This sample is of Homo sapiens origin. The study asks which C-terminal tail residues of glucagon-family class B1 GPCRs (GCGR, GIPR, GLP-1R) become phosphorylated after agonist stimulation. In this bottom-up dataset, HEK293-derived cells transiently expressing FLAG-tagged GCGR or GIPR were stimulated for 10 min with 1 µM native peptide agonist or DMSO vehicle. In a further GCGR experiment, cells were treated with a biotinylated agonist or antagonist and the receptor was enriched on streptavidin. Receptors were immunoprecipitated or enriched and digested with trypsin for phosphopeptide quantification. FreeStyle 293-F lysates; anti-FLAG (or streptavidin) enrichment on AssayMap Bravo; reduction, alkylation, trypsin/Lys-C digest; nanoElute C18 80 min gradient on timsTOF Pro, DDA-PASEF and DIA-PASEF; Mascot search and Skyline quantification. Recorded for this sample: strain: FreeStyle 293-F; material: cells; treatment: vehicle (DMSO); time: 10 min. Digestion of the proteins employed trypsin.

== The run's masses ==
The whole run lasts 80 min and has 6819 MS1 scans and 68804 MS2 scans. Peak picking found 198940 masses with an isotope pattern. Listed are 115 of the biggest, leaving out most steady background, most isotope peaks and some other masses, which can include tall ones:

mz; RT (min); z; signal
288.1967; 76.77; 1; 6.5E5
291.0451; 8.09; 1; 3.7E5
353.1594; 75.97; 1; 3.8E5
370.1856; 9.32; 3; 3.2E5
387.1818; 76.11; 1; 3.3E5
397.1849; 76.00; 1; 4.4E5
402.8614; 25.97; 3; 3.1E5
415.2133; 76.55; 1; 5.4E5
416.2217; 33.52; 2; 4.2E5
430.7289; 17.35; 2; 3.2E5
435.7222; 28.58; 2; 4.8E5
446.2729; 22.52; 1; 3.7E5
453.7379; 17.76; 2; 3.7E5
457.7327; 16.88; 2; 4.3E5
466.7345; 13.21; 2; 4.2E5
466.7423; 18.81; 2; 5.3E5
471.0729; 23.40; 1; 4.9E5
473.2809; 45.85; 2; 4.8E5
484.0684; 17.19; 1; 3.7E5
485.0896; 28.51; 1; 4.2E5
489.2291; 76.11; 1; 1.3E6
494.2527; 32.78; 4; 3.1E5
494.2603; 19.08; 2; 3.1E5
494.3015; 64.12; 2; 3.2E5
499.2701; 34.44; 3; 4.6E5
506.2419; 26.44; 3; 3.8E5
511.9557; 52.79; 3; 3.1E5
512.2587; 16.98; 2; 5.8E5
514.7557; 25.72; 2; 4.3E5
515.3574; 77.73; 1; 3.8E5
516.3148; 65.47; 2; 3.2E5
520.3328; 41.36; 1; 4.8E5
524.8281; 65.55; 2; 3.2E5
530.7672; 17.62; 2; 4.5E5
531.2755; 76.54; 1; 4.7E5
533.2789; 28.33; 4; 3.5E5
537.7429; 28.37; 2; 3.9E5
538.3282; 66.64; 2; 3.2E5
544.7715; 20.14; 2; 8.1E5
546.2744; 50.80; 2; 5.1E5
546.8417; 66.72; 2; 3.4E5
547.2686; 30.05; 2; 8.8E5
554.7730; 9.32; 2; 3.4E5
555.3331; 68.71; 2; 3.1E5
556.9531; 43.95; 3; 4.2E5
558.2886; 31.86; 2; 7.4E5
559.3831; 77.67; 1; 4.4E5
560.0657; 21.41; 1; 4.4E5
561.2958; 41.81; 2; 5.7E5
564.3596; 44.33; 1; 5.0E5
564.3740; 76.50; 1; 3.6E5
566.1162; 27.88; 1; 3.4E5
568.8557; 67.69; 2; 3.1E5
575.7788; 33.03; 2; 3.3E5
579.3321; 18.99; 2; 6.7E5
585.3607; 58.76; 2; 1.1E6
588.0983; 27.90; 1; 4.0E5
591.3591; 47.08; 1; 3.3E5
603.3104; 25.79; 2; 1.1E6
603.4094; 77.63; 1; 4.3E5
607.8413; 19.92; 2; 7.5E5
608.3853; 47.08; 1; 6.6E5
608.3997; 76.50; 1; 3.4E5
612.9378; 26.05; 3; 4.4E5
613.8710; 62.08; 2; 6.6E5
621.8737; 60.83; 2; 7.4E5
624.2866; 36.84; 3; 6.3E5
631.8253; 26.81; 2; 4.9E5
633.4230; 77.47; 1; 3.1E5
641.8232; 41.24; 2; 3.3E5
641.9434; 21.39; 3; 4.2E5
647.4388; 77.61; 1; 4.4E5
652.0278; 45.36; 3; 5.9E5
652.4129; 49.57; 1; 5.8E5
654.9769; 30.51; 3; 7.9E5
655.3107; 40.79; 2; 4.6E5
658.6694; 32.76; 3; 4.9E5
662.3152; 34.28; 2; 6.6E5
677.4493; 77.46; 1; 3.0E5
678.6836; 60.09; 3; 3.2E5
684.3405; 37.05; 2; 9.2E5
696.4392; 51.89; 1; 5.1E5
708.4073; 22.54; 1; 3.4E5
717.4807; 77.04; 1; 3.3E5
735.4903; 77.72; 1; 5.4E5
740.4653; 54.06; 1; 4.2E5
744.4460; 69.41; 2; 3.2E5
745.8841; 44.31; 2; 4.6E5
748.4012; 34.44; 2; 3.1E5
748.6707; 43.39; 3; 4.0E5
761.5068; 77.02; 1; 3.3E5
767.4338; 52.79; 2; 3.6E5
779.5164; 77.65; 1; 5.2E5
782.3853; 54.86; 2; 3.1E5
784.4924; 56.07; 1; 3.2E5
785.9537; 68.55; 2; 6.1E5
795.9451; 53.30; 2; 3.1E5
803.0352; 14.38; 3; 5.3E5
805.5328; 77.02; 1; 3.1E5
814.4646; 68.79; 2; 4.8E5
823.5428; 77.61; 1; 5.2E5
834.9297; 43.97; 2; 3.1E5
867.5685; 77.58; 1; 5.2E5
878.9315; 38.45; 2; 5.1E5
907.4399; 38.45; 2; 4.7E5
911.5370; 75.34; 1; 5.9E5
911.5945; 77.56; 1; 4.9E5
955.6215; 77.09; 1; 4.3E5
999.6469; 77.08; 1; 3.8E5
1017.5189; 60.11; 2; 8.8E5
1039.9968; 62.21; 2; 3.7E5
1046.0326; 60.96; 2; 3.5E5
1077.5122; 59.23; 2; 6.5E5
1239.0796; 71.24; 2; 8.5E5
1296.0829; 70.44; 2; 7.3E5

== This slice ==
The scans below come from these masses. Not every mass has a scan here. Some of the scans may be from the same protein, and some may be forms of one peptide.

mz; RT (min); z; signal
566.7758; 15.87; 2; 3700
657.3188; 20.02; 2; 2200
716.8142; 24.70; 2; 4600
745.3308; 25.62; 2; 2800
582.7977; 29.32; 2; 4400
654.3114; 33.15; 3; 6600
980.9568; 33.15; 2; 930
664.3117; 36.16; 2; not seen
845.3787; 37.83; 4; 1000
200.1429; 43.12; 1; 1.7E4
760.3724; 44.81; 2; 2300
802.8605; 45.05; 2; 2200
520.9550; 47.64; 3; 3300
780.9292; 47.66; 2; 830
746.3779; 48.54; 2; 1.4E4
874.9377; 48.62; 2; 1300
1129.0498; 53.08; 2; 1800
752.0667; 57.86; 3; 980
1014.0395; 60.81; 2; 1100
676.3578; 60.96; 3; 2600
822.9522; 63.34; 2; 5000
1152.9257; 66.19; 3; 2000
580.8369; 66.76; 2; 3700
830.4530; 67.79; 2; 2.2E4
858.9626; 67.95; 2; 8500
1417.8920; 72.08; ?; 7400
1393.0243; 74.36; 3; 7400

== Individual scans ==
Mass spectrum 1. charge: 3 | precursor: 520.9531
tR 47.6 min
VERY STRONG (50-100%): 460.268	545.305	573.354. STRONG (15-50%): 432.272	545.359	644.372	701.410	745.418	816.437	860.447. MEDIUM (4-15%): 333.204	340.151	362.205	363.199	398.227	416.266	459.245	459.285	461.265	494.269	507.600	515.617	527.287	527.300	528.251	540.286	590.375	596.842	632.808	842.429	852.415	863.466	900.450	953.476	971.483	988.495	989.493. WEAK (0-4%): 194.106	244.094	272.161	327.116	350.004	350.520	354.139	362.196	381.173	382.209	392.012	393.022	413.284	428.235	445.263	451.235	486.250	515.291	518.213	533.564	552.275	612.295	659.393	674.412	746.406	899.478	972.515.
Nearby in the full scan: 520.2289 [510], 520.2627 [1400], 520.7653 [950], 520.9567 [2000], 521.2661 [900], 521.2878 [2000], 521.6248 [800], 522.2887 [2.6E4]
Ion assignments:
internal-QD	244.094
a(3)	333.204
y(3)	416.266
a(4)	432.272
b(8)++	459.245
b(4)	460.268
y(4)	545.305
a(5)	545.359
b(5)	573.354
y(5)	644.372
b(6)	701.410
y(6)	745.418
b(7)	816.437
y(7)-H2O	842.429
y(7)	860.447
b(8)-H2O	899.478
b(8)-NH3	900.450
y(8)-NH3	971.483
Possible peptides: {"RGFVLQDTVEQLR": "secure, 99%"}

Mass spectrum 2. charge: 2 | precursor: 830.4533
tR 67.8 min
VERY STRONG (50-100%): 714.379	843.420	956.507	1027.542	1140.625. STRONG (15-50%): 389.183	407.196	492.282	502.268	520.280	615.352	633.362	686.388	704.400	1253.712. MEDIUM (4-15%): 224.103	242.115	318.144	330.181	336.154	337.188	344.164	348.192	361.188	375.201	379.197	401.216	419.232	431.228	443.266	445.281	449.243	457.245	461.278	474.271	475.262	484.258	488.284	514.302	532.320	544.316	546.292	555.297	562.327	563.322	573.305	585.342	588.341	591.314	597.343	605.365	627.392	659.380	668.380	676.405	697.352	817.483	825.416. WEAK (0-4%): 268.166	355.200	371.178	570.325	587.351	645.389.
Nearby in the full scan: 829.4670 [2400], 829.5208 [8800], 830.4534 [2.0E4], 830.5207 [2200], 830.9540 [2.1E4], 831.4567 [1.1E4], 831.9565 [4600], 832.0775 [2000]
Ion assignments:
b(3)-H2O	242.115
internal-TSF-H2O	318.144
internal-SFL-H2O	330.181
internal-TSF	336.154
internal-SFL	348.192
y(3)	375.201
a(4)	379.197
b(4)-H2O	389.183
b(4)	407.196
internal-FLLA	445.281
internal-TSFL	449.243
internal-SFLL	461.278
y(4)	488.284
a(5)	492.282
b(5)-H2O	502.268
b(5)	520.280
a(6)	605.365
b(6)-H2O	615.352
b(6)	633.362
a(7)	676.405
b(7)-H2O	686.388
y(6)-NH3	697.352
b(7)	704.400
y(6)	714.379
b(8)	817.483
y(7)-H2O	825.416
y(7)	843.420
y(8)	956.507
y(9)	1027.542
y(10)	1140.625
y(11)	1253.712
Possible peptides: {"ATSFLLALEPELEAR": "secure, 99%"}

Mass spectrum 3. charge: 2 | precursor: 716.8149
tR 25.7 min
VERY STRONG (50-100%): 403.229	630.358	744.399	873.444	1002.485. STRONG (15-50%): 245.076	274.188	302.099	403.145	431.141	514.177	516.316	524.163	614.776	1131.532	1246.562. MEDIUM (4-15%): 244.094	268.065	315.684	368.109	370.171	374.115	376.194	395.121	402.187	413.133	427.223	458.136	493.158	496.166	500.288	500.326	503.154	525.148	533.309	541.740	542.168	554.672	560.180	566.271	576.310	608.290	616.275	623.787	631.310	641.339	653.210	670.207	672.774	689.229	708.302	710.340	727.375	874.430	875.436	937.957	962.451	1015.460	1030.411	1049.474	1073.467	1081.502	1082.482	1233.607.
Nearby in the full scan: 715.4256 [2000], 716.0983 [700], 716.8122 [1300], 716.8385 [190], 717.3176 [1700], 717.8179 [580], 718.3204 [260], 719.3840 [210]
Ion assignments:
internal-EN	244.094
internal-ED	245.076
y(2)	274.188
b(3)	302.099
a(4)	403.145
y(3)	403.229
b(4)-H2O	413.133
b(4)	431.141
y(4)	516.316
b(5)-H2O	542.168
b(5)	560.180
y(9)++	566.271
y(10)-H2O++	614.776
y(10)++	623.787
y(5)	630.358
b(6)	689.229
precursor-NH3++	708.302
y(6)-NH3	727.375
y(6)	744.399
y(7)	873.444
y(8)	1002.485
b(9)	1030.411
y(9)	1131.532
y(10)	1246.562
Possible peptides: {"GEDEEENNLEVR": "secure, 99%"}

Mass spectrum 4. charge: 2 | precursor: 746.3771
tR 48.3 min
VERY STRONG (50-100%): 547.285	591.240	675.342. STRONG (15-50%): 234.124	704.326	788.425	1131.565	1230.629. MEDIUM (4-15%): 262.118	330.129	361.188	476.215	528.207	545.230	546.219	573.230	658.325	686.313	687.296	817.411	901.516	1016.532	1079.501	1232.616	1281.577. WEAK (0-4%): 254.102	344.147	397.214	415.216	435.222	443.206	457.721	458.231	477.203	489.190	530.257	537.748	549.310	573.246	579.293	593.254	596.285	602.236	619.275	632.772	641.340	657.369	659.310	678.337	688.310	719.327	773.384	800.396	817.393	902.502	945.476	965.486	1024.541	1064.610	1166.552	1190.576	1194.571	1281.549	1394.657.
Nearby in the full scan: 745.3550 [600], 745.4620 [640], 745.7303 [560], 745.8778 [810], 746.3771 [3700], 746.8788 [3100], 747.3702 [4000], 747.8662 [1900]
Ion assignments:
a(2)	234.124
b(2)	262.118
internal-VDD	330.129
internal-DDI	344.147
b(3)	361.188
b(4)	476.215
y(5)-NH3	530.257
y(5)	547.285
b(5)-H2O	573.230
b(5)	591.240
y(6)	675.342
b(6)-H2O	686.313
b(6)	704.326
y(7)	788.425
b(7)	817.411
y(8)	901.516
b(8)	945.476
y(9)	1016.532
y(10)	1131.565
y(11)	1230.629
Possible peptides: {"(+57.02)-GFVDDIIQPSSTR": "uncertain, 60%"}

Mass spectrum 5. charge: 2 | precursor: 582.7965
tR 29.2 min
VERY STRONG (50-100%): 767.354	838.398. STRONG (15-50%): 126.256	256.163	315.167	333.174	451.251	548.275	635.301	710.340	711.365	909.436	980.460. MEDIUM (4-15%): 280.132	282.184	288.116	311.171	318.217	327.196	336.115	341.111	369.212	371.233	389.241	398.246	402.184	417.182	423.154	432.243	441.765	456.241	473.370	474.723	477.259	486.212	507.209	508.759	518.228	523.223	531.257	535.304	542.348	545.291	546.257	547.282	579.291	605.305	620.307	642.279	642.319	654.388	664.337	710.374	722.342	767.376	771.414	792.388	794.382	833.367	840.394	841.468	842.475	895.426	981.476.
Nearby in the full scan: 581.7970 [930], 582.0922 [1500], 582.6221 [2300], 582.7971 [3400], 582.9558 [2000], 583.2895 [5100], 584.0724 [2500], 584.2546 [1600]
Ion assignments:
b(3)	256.163
y(2)-H2O	315.167
y(2)	333.174
b(5)	398.246
y(3)	432.243
y(4)	547.282
y(5)	710.340
y(6)	767.354
y(7)	838.398
y(8)	909.436
y(9)	980.460
Possible peptides: {"ALAAAGYDVE(+57.02)K": "favoured, 75%"}

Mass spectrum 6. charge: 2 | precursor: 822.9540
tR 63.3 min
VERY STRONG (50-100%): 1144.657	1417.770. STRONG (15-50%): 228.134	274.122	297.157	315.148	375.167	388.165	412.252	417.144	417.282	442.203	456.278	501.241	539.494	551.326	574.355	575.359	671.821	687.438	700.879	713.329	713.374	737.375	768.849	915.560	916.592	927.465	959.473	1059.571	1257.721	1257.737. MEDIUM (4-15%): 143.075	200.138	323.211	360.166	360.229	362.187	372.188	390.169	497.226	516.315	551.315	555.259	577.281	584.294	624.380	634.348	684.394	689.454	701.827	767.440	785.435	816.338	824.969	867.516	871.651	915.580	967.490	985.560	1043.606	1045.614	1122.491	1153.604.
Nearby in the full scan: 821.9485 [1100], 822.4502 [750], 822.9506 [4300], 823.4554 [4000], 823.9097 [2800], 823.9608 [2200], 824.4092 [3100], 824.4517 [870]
Ion assignments:
a(2)	200.138
b(2)	228.134
a(3)	360.166
internal-C(+57.02)IT	375.167
b(3)	388.165
y(4)-NH3	456.278
y(5)	574.355
y(6)	687.438
y(12)-NH3++	700.879
b(6)-H2O	713.329
y(9)	1043.606
y(10)	1144.657
y(11)	1257.737
y(12)	1417.770
Possible peptides: {"(+57.02)-VAC(+57.02)ITEQVLTLVNK": "favoured, 70%"}

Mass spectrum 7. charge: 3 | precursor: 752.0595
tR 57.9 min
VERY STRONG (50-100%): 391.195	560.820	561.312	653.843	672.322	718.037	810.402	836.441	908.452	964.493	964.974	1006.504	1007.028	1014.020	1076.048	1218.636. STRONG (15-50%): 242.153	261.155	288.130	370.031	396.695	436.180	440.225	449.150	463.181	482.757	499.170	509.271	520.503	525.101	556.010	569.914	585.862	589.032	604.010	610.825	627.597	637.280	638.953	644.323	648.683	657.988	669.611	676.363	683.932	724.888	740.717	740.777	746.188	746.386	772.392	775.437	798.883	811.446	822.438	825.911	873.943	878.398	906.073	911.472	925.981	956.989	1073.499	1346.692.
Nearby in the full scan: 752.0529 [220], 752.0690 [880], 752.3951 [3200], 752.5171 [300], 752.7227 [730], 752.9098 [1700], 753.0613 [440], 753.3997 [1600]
Ion assignments:
y(2)	261.155
y(3)-NH3	391.195
y(6)-NH3++	396.695
y(4)	509.271
y(9)++	560.820
y(5)	672.322
precursor-NH3+++	746.386
y(7)	908.452
y(15)++	964.493
y(16)++	1014.020
y(10)-NH3	1218.636
b(11)	1346.692
Possible peptides: {"NLVEQH(+57.02)IQDIVVHYTFNK": "outside chance, 25%", "NLVEQHIQD(+57.02)IVVHYTFNK": "outside chance, 5%", "NLVE(+57.02)QHIQDIVVHYTFNK": "outside chance, 5%"}
These differ only in where the modification sits.

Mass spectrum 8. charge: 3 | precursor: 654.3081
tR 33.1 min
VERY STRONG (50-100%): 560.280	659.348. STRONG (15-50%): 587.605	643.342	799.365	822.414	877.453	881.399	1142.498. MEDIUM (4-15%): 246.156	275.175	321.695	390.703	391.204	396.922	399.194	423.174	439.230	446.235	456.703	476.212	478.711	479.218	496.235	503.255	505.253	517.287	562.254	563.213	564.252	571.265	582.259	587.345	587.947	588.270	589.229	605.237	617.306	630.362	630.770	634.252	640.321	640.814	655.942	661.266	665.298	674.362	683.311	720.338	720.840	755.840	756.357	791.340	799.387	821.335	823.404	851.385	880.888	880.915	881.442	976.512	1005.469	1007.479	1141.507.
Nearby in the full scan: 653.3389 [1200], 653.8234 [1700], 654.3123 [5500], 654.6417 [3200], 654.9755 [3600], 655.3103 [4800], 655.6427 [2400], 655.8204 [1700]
Ion assignments:
y(2)	275.175
y(7)++	390.703
y(7)++ M+1	391.204
y(8)++	439.230
y(16)+++	587.605
y(12)++	640.321
y(6)	643.342
y(13)++	720.338
y(13)++ M+1	720.840
y(14)++	755.840
y(15)++	799.365
y(8)	877.453
y(16)++	880.888
y(9)	976.512
Possible peptides: {"SLYSAC(+57.02)SSEVPHGPVDQK": "secure, 99%"}

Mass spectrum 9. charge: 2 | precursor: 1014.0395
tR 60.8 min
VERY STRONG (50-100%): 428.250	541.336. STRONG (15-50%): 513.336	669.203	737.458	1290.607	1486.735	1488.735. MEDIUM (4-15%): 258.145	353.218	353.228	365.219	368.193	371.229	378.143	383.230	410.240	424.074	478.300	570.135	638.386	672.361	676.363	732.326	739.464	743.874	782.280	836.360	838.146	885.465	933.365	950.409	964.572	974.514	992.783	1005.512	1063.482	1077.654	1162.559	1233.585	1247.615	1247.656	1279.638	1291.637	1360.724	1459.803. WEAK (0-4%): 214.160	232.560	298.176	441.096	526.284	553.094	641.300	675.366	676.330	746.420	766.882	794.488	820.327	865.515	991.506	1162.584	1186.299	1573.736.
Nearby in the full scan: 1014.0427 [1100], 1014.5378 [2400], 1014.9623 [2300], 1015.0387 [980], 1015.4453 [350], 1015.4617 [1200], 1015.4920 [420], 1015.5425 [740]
Ion assignments:
b(2)	258.145
b(3)-H2O	353.218
b(3)	371.229
b(4)-H2O	410.240
b(4)	428.250
b(5)	541.336
b(6)	638.386
y(7)	676.330
b(7)	737.458
y(15)++	743.874
b(8)	794.488
y(8)	836.360
b(9)	865.515
y(18)++	885.465
y(9)-NH3	933.365
y(9)	950.409
b(10)	964.572
precursor-NH3++	1005.512
y(10)	1063.482
b(11)	1077.654
y(11)	1162.559
y(12)	1233.585
y(13)	1290.607
y(15)	1486.735
Possible peptides: {"(+57.02)-ISLGLPVGAVINC(+57.02)ADNTGAK": "favoured, 75%"}

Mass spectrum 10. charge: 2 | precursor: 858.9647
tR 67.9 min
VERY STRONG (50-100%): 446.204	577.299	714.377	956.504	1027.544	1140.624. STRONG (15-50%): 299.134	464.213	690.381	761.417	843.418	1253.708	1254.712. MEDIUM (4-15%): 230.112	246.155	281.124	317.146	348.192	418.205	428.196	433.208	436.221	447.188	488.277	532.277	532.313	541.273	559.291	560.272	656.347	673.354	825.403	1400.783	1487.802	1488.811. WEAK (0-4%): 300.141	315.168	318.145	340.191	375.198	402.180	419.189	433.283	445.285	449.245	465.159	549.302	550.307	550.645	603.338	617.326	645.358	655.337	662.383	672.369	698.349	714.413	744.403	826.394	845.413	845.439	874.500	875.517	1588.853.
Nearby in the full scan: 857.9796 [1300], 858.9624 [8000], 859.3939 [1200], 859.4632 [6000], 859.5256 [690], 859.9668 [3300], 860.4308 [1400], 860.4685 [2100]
Compared with scan 2, this peptide measures about 57.02 Da heavier. Recurring here: scan 2's y(3), y(4), y(6), y(7), y(8), y(9), y(10) and y(11). Moved by the same mass: scan 2's b(4) to 464.213, b(5) to 577.299, b(6) to 690.381, b(7) to 761.417, b(8) to 874.500.
Ion assignments:
b(2)	230.112
y(2)	246.155
b(3)-H2O	299.134
b(3)	317.146
internal-SFL	348.192
y(3)	375.198
a(4)	436.221
b(4)-H2O	446.204
b(4)	464.213
y(4)	488.277
a(5)	549.302
b(5)-H2O	559.291
b(5)	577.299
y(5)	617.326
a(6)	662.383
b(6)-H2O	672.369
b(6)	690.381
y(6)	714.377
y(13)++	744.403
b(7)	761.417
y(7)-H2O	825.403
y(7)-NH3	826.394
y(7)	843.418
b(8)	874.500
y(8)	956.504
y(9)	1027.544
y(10)	1140.624
y(11)	1253.708
y(11) M+1	1254.712
y(12)	1400.783
y(13)	1487.802
y(13) M+1	1488.811
y(14)	1588.853
Possible peptides: {"(+57.02)-ATSFLLALEPELEAR": "favoured, 75%"}

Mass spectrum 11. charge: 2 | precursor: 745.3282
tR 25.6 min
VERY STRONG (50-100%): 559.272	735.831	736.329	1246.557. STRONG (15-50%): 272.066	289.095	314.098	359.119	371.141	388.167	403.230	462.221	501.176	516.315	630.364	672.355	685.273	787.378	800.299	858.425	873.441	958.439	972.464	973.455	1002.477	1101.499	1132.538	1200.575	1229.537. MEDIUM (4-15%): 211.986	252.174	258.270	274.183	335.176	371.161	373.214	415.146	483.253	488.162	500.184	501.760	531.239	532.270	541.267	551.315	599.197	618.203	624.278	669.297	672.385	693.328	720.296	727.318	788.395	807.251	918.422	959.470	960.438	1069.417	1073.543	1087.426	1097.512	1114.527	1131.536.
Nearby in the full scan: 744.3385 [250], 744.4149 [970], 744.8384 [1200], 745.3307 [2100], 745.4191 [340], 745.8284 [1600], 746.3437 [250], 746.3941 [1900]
Compared with scan 3, this peptide measures about 57.03 Da heavier. Shared peaks include scan 3's y(2), y(3), y(4), y(5), y(7), y(8), y(9) and y(10). Shifted by that mass: scan 3's b(3) to 359.119, b(4) to 488.162, b(9) to 1087.426.
Ion assignments:
y(2)	274.183
b(3)	359.119
y(3)	403.230
b(4)	488.162
y(4)	516.315
b(5)-H2O	599.197
y(5)	630.364
precursor-H2O++	736.329
y(7)	873.441
y(8)	1002.477
b(9)-H2O	1069.417
b(9)	1087.426
y(9)	1131.536
y(10)-NH3	1229.537
y(10)	1246.557
Possible peptides: {"(+57.02)-GEDEEENNLEVR": "favoured, 70%"}

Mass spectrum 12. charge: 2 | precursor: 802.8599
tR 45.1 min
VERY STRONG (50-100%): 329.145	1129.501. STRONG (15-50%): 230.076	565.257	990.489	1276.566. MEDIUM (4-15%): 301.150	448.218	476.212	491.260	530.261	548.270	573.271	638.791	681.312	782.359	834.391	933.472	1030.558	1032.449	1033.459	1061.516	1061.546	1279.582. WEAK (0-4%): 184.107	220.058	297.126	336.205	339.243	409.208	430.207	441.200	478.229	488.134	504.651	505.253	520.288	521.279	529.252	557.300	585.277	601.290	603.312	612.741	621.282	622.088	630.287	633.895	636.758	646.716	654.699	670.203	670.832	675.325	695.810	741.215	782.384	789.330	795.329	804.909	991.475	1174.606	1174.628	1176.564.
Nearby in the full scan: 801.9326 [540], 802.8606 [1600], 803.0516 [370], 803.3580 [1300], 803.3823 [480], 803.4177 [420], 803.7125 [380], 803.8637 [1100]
Ion assignments:
b(2)	230.076
a(3)	301.150
b(3)	329.145
a(4)	448.218
b(4)	476.212
y(4)	521.279
y(9)++	565.257
b(5)	573.271
y(10)-NH3++	630.287
y(10)++	638.791
y(5)	681.312
y(6)	782.359
y(8)	1032.449
y(9)	1129.501
y(10)	1276.566
Possible peptides: {"(+57.02)-GDVFPSYTC(+57.02)TC(+57.02)LK": "favoured, 75%"}

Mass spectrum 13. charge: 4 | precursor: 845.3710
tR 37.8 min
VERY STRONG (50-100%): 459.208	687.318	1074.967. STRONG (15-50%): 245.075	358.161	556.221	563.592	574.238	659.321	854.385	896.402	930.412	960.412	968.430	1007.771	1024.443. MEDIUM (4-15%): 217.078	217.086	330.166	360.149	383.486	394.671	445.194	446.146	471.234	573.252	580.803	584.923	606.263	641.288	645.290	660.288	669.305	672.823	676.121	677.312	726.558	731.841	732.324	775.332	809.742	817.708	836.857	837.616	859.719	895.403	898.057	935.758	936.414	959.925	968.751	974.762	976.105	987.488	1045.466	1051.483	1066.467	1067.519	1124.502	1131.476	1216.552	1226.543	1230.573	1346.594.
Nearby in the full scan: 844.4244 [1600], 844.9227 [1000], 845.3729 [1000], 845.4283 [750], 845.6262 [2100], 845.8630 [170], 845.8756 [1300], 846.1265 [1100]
Ion assignments:
a(2)	217.086
b(2)	245.075
a(3)	330.166
b(3)	358.161
internal-TDLD	445.194
b(4)	459.208
b(5)-H2O	556.221
y(15)+++	563.592
b(5)	574.238
y(5)	606.263
a(6)	659.321
y(6)-NH3	660.288
b(6)-H2O	669.305
y(6)	677.312
b(6)	687.318
y(13)++	731.841
y(23)+++	859.719
y(16)++	895.403
y(24)+++	898.057
b(8)	930.412
y(25)+++	935.758
y(17)++	959.925
y(27)+++	1007.771
y(18)++	1024.443
y(28)+++	1045.466
y(19)-NH3++	1066.467
y(19)++	1074.967
y(20)++	1124.502
b(10)	1131.476
y(22)-NH3++	1216.552
b(11)	1230.573
y(24)++	1346.594
Possible peptides: {"DELTDLDQSNVTEETPEGEEHHPVADTENK": "secure, 99%"}

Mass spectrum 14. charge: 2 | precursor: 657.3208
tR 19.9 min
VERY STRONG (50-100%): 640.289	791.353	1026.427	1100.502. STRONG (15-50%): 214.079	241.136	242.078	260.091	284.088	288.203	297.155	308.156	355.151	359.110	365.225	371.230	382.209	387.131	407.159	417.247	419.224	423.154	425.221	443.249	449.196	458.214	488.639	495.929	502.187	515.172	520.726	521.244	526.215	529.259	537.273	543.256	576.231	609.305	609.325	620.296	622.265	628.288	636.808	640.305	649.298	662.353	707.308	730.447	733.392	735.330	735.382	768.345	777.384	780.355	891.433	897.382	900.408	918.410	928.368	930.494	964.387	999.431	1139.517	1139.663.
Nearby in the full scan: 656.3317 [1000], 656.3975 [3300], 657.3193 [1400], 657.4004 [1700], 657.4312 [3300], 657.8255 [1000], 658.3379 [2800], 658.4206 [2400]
Ion assignments:
y(2)	288.203
y(3)	417.247
b(7)++	449.196
y(4)-NH3	529.259
b(4)	537.273
b(6)	768.345
b(7)	897.382
b(8)	1026.427
y(9)	1100.502
b(9)	1139.517
Possible peptides: {"(+57.02)-RPPEAC(+57.02)EELR": "favoured, 80%"}

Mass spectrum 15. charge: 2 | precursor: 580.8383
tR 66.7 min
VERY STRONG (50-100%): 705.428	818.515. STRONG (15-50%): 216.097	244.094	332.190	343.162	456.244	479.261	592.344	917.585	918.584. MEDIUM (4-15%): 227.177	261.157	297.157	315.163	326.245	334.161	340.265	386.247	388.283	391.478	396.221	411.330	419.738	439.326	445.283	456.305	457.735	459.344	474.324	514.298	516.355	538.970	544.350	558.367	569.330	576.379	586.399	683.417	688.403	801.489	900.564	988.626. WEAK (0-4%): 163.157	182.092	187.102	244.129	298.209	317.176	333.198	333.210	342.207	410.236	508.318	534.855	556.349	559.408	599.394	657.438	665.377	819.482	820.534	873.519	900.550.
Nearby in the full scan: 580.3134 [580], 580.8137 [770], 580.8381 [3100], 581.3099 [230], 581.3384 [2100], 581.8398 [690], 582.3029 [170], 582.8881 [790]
Ion assignments:
a(2)	216.097
internal-LL	227.177
b(2)	244.094
y(2)-NH3	244.129
y(2)	261.157
a(3)	315.163
internal-VLL	326.245
y(3)	332.190
b(3)	343.162
internal-VLLL	439.326
internal-LLFA	445.283
b(4)	456.244
y(4)	479.261
b(5)	569.330
y(5)	592.344
y(6)-NH3	688.403
y(6)	705.428
y(7)-NH3	801.489
y(7)	818.515
y(8)-NH3	900.550
y(8)	917.585
y(8) M+1	918.584
y(9)	988.626
Possible peptides: {"(+57.02)-DAVLLLFANK": "probable, 85%"}

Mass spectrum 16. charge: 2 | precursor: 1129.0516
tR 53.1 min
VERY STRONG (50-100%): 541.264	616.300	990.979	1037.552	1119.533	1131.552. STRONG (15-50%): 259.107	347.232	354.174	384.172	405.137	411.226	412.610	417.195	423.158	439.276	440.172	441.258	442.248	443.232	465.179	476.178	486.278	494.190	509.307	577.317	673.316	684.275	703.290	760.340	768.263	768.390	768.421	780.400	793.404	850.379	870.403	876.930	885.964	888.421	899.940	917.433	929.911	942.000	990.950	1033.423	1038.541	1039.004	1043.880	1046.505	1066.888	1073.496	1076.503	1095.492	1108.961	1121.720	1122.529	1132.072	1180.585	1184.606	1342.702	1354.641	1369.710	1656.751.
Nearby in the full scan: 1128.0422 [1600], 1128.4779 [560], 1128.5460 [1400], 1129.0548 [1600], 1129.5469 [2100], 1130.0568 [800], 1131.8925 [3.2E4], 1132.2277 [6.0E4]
Ion assignments:
y(3)	347.232
b(5)-H2O	541.264
y(5)	577.317
b(6)	673.316
b(7)	760.340
b(8)-H2O	870.403
b(8)	888.421
y(9)	1037.552
b(10)	1073.496
y(10)	1184.606
y(12)	1369.710
Possible peptides: {"(+57.02)-ATDTINSQGQFPSYLETVTK": "uncertain, 40%"}

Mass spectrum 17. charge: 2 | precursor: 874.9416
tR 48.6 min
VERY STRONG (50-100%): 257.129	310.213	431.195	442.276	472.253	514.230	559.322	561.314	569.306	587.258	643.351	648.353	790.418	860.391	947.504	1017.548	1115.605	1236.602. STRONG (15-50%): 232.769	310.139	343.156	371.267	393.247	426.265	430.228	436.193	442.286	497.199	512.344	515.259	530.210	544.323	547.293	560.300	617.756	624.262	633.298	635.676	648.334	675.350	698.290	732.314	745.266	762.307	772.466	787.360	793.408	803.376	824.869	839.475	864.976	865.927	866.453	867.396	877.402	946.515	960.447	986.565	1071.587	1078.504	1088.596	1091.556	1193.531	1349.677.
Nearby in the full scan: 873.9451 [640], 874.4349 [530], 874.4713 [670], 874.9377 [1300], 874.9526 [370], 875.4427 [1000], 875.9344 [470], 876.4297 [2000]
Ion assignments:
b(2)	257.129
y(4)	442.276
b(4)-NH3	497.199
b(4)	514.230
y(6)	643.351
y(7)	790.418
b(7)	803.376
b(8)	860.391
precursor-H2O++	865.927
y(9)	946.515
y(10)	1017.548
y(11)	1088.596
Possible peptides: {"(+57.02)-AQQEFAAGVFSNPAVR": "favoured, 70%"}

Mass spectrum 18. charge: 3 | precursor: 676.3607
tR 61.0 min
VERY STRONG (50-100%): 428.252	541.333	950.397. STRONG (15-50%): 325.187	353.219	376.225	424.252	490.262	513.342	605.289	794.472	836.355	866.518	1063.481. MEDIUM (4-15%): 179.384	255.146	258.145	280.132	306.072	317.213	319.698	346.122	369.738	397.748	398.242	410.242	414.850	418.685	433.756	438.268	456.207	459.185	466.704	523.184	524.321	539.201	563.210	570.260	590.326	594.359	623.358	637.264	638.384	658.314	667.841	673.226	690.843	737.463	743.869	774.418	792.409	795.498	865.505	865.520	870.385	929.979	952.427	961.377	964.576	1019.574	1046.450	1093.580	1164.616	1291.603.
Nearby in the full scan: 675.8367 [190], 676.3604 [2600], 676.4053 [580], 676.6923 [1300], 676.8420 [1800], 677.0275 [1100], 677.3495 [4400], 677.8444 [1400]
Ion assignments:
b(2)	258.145
internal-PVGA	325.187
b(3)-H2O	353.219
y(4)	376.225
internal-AVIN	398.242
b(4)-H2O	410.242
y(8)++	418.685
internal-PVGAV	424.252
b(4)	428.252
y(9)-H2O++	466.704
y(5)	490.262
a(5)	513.342
b(5)	541.333
y(6)	605.289
b(6)	638.384
y(7)-H2O	658.314
b(7)	737.463
y(15)++	743.869
b(8)	794.472
y(8)	836.355
b(9)	865.520
y(9)	950.397
b(10)	964.576
y(10)-NH3	1046.450
y(10)	1063.481
Possible peptides: {"(+57.02)-ISLGLPVGAVINC(+57.02)ADNTGAK": "favoured, 75%"}

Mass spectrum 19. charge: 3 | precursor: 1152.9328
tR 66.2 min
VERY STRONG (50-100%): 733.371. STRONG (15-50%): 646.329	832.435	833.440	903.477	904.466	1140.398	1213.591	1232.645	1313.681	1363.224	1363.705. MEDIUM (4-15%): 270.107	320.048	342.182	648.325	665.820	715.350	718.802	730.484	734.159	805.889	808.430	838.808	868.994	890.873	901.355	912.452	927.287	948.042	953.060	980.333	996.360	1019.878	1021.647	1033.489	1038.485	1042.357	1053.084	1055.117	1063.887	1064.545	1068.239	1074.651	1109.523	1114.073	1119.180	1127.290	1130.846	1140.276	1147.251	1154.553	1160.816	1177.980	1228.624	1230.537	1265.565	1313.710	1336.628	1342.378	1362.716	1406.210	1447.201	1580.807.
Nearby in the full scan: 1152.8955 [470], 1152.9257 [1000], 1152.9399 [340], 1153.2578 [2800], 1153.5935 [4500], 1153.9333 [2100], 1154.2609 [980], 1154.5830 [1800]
Ion assignments: none
Possible peptides: unidentified

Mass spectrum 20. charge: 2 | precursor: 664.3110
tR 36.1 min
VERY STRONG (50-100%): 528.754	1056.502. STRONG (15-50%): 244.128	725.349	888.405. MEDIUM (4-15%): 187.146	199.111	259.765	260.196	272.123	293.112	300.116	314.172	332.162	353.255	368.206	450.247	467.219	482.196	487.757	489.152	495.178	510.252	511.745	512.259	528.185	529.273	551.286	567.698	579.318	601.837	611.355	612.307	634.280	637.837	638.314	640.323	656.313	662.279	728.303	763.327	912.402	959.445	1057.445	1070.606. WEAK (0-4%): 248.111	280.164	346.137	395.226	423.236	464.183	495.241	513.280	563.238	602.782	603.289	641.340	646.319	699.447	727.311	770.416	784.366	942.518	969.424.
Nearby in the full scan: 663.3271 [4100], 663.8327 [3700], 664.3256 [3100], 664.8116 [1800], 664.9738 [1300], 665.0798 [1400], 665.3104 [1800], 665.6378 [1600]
Ion assignments:
a(2)	244.128
b(2)	272.123
internal-PAY	332.162
y(3)	395.226
y(4)	510.252
y(9)++	528.754
b(5)	603.289
y(5)	638.314
internal-PAYSQD	662.279
y(6)	725.349
y(7)	888.405
y(8)	959.445
y(9)	1056.502
Possible peptides: {"(+57.02)-DVPAYSQDTFK": "favoured, 65%", "D(+57.02)VPAYSQDTFK": "outside chance, 5%"}
These differ only in where the modification sits.

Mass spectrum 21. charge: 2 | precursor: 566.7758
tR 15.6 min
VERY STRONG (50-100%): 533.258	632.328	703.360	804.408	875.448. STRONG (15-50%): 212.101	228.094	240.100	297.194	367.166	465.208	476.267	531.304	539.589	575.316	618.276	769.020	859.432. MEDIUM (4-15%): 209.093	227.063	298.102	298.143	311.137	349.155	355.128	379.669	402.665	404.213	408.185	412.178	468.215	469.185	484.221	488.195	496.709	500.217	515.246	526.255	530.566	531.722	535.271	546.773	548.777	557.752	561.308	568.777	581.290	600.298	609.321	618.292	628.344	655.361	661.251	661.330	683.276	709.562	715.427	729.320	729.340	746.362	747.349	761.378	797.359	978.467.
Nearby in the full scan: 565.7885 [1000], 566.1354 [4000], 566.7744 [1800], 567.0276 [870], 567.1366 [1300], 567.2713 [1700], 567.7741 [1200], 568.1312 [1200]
Ion assignments:
b(2)-H2O	240.100
b(3)-H2O	311.137
y(3)	404.213
b(4)-H2O	412.178
y(4)-H2O	515.246
y(4)	533.258
b(6)	600.298
y(5)	632.328
y(6)	703.360
b(7)	729.340
y(7)	804.408
y(8)	875.448
Possible peptides: {"(+57.02)-EAATAVEQEK": "outside chance, 30%", "E(+57.02)AATAVEQEK": "outside chance, 25%"}
These differ only in where the modification sits.

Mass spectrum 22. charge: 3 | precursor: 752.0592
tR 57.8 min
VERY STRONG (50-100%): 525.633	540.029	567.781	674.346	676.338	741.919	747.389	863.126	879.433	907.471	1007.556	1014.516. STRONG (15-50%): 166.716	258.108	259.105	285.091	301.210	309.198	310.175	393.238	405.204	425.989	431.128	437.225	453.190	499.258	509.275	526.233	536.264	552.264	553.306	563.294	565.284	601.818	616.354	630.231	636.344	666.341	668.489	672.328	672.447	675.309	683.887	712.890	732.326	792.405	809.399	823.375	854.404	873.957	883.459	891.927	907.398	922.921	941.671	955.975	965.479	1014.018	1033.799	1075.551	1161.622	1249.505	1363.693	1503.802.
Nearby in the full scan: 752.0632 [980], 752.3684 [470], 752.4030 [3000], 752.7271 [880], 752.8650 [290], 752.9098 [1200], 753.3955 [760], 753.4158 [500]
Ion assignments:
b(3)-NH3	310.175
y(6)++	405.204
b(7)-H2O++	437.225
y(4)	509.275
b(9)++	567.781
y(5)	672.328
y(6)	809.399
y(15)-NH3++	955.975
y(16)++	1014.018
y(11)	1363.693
Possible peptides: {"NLVEQH(+57.02)IQDIVVHYTFNK": "outside chance, 25%", "NLVE(+57.02)QHIQDIVVHYTFNK": "outside chance, 5%"}
These differ only in where the modification sits.

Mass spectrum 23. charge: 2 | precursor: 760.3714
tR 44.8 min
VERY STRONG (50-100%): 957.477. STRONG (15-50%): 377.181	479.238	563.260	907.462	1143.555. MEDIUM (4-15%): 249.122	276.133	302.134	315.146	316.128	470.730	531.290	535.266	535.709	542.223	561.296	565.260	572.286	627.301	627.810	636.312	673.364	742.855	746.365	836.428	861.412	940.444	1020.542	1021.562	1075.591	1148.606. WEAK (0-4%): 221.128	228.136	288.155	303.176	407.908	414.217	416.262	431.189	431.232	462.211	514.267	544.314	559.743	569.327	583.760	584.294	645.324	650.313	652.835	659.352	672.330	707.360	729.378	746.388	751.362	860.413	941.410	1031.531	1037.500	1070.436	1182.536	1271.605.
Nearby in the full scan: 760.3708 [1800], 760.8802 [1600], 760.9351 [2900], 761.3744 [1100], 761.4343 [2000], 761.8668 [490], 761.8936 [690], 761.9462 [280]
Ion assignments:
a(2)	221.128
b(2)	249.122
internal-FQ	276.133
y(2)	303.176
internal-QW	315.146
b(3)	377.181
y(3)	416.262
internal-FQW	462.211
y(8)-NH3++	470.730
y(8)++	479.238
y(4)-NH3	514.267
y(4)	531.290
a(4)	535.266
internal-PNSQD	542.223
b(4)	563.260
y(9)++	572.286
y(10)-H2O++	627.301
y(10)++	636.312
y(5)	659.352
y(6)	746.388
precursor-H2O++	751.362
y(7)	860.413
y(8)-NH3	940.444
y(8)	957.477
y(9)	1143.555
y(10)	1271.605
Possible peptides: {"TFQWPNSQDIQR": "secure, 99%"}
Another precursor seems to contribute: TAEAQLAYELQGAR, charge 2, m/z 760.89; its peaks: b(3) 302.134, y(6) 673.364, y(7) 836.428, y(8) 907.462, y(9) 1020.542, y(10) 1148.606

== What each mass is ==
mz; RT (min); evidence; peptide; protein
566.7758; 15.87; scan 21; (+57.02)-EAATAVEQEK (only a guess); BAG2, if the peptide is right
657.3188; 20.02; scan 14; (+57.02)-RPPEAC(+57.02)EELR (uncertain); DNAAF5, if the peptide is right
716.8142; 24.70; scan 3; GEDEEENNLEVR; RPN1
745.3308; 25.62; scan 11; (+57.02)-GEDEEENNLEVR (uncertain); RPN1, if the peptide is right
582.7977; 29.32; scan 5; ALAAAGYDVE(+57.02)K (uncertain); H1-2 (or a close relative), if the peptide is right
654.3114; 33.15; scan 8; SLYSAC(+57.02)SSEVPHGPVDQK; BAG2
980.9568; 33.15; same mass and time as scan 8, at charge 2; SLYSAC(+57.02)SSEVPHGPVDQK; BAG2
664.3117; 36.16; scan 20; (+57.02)-DVPAYSQDTFK (uncertain); RPN1, if the peptide is right
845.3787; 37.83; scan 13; DELTDLDQSNVTEETPEGEEHHPVADTENK; a variant or close relative of SERBP1
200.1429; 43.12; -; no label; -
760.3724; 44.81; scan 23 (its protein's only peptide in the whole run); TFQWPNSQDIQR; ALG10 (or a close relative) (rests on one peptide)
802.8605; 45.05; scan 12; (+57.02)-GDVFPSYTC(+57.02)TC(+57.02)LK (uncertain); MFGE8, if the peptide is right
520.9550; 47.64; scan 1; RGFVLQDTVEQLR; MARS1
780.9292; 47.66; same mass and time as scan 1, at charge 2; RGFVLQDTVEQLR; MARS1
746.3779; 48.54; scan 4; (+57.02)-GFVDDIIQPSSTR (uncertain); PCCB, if the peptide is right
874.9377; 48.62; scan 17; (+57.02)-AQQEFAAGVFSNPAVR (uncertain); SCAMP3, if the peptide is right
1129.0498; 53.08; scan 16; (+57.02)-ATDTINSQGQFPSYLETVTK (only a guess); DNAAF5, if the peptide is right
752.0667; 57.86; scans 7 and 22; NLVEQH(+57.02)IQDIVVHYTFNK (only a guess); RPN1, if the peptide is right
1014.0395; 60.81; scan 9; (+57.02)-ISLGLPVGAVINC(+57.02)ADNTGAK (uncertain); RPL23, if the peptide is right
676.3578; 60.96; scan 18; (+57.02)-ISLGLPVGAVINC(+57.02)ADNTGAK (uncertain); RPL23, if the peptide is right
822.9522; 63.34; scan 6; (+57.02)-VAC(+57.02)ITEQVLTLVNK (uncertain); RPN1, if the peptide is right
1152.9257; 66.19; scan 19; no label; -
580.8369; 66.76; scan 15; (+57.02)-DAVLLLFANK; ARF4
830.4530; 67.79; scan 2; ATSFLLALEPELEAR; RPN1
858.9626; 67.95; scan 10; (+57.02)-ATSFLLALEPELEAR (uncertain); RPN1, if the peptide is right
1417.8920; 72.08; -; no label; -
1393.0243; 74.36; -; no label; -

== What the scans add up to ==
- Scans 2 and 3: 2 peptides of Dolichyl-diphosphooligosaccharide--protein glycosyltransferase subunit 1 (RPN1, P04843). These scans cover residues 66-80 and 90-101 of its 607 residues. Scans 6, 7, 10, 11, 20 and 22 may belong here too.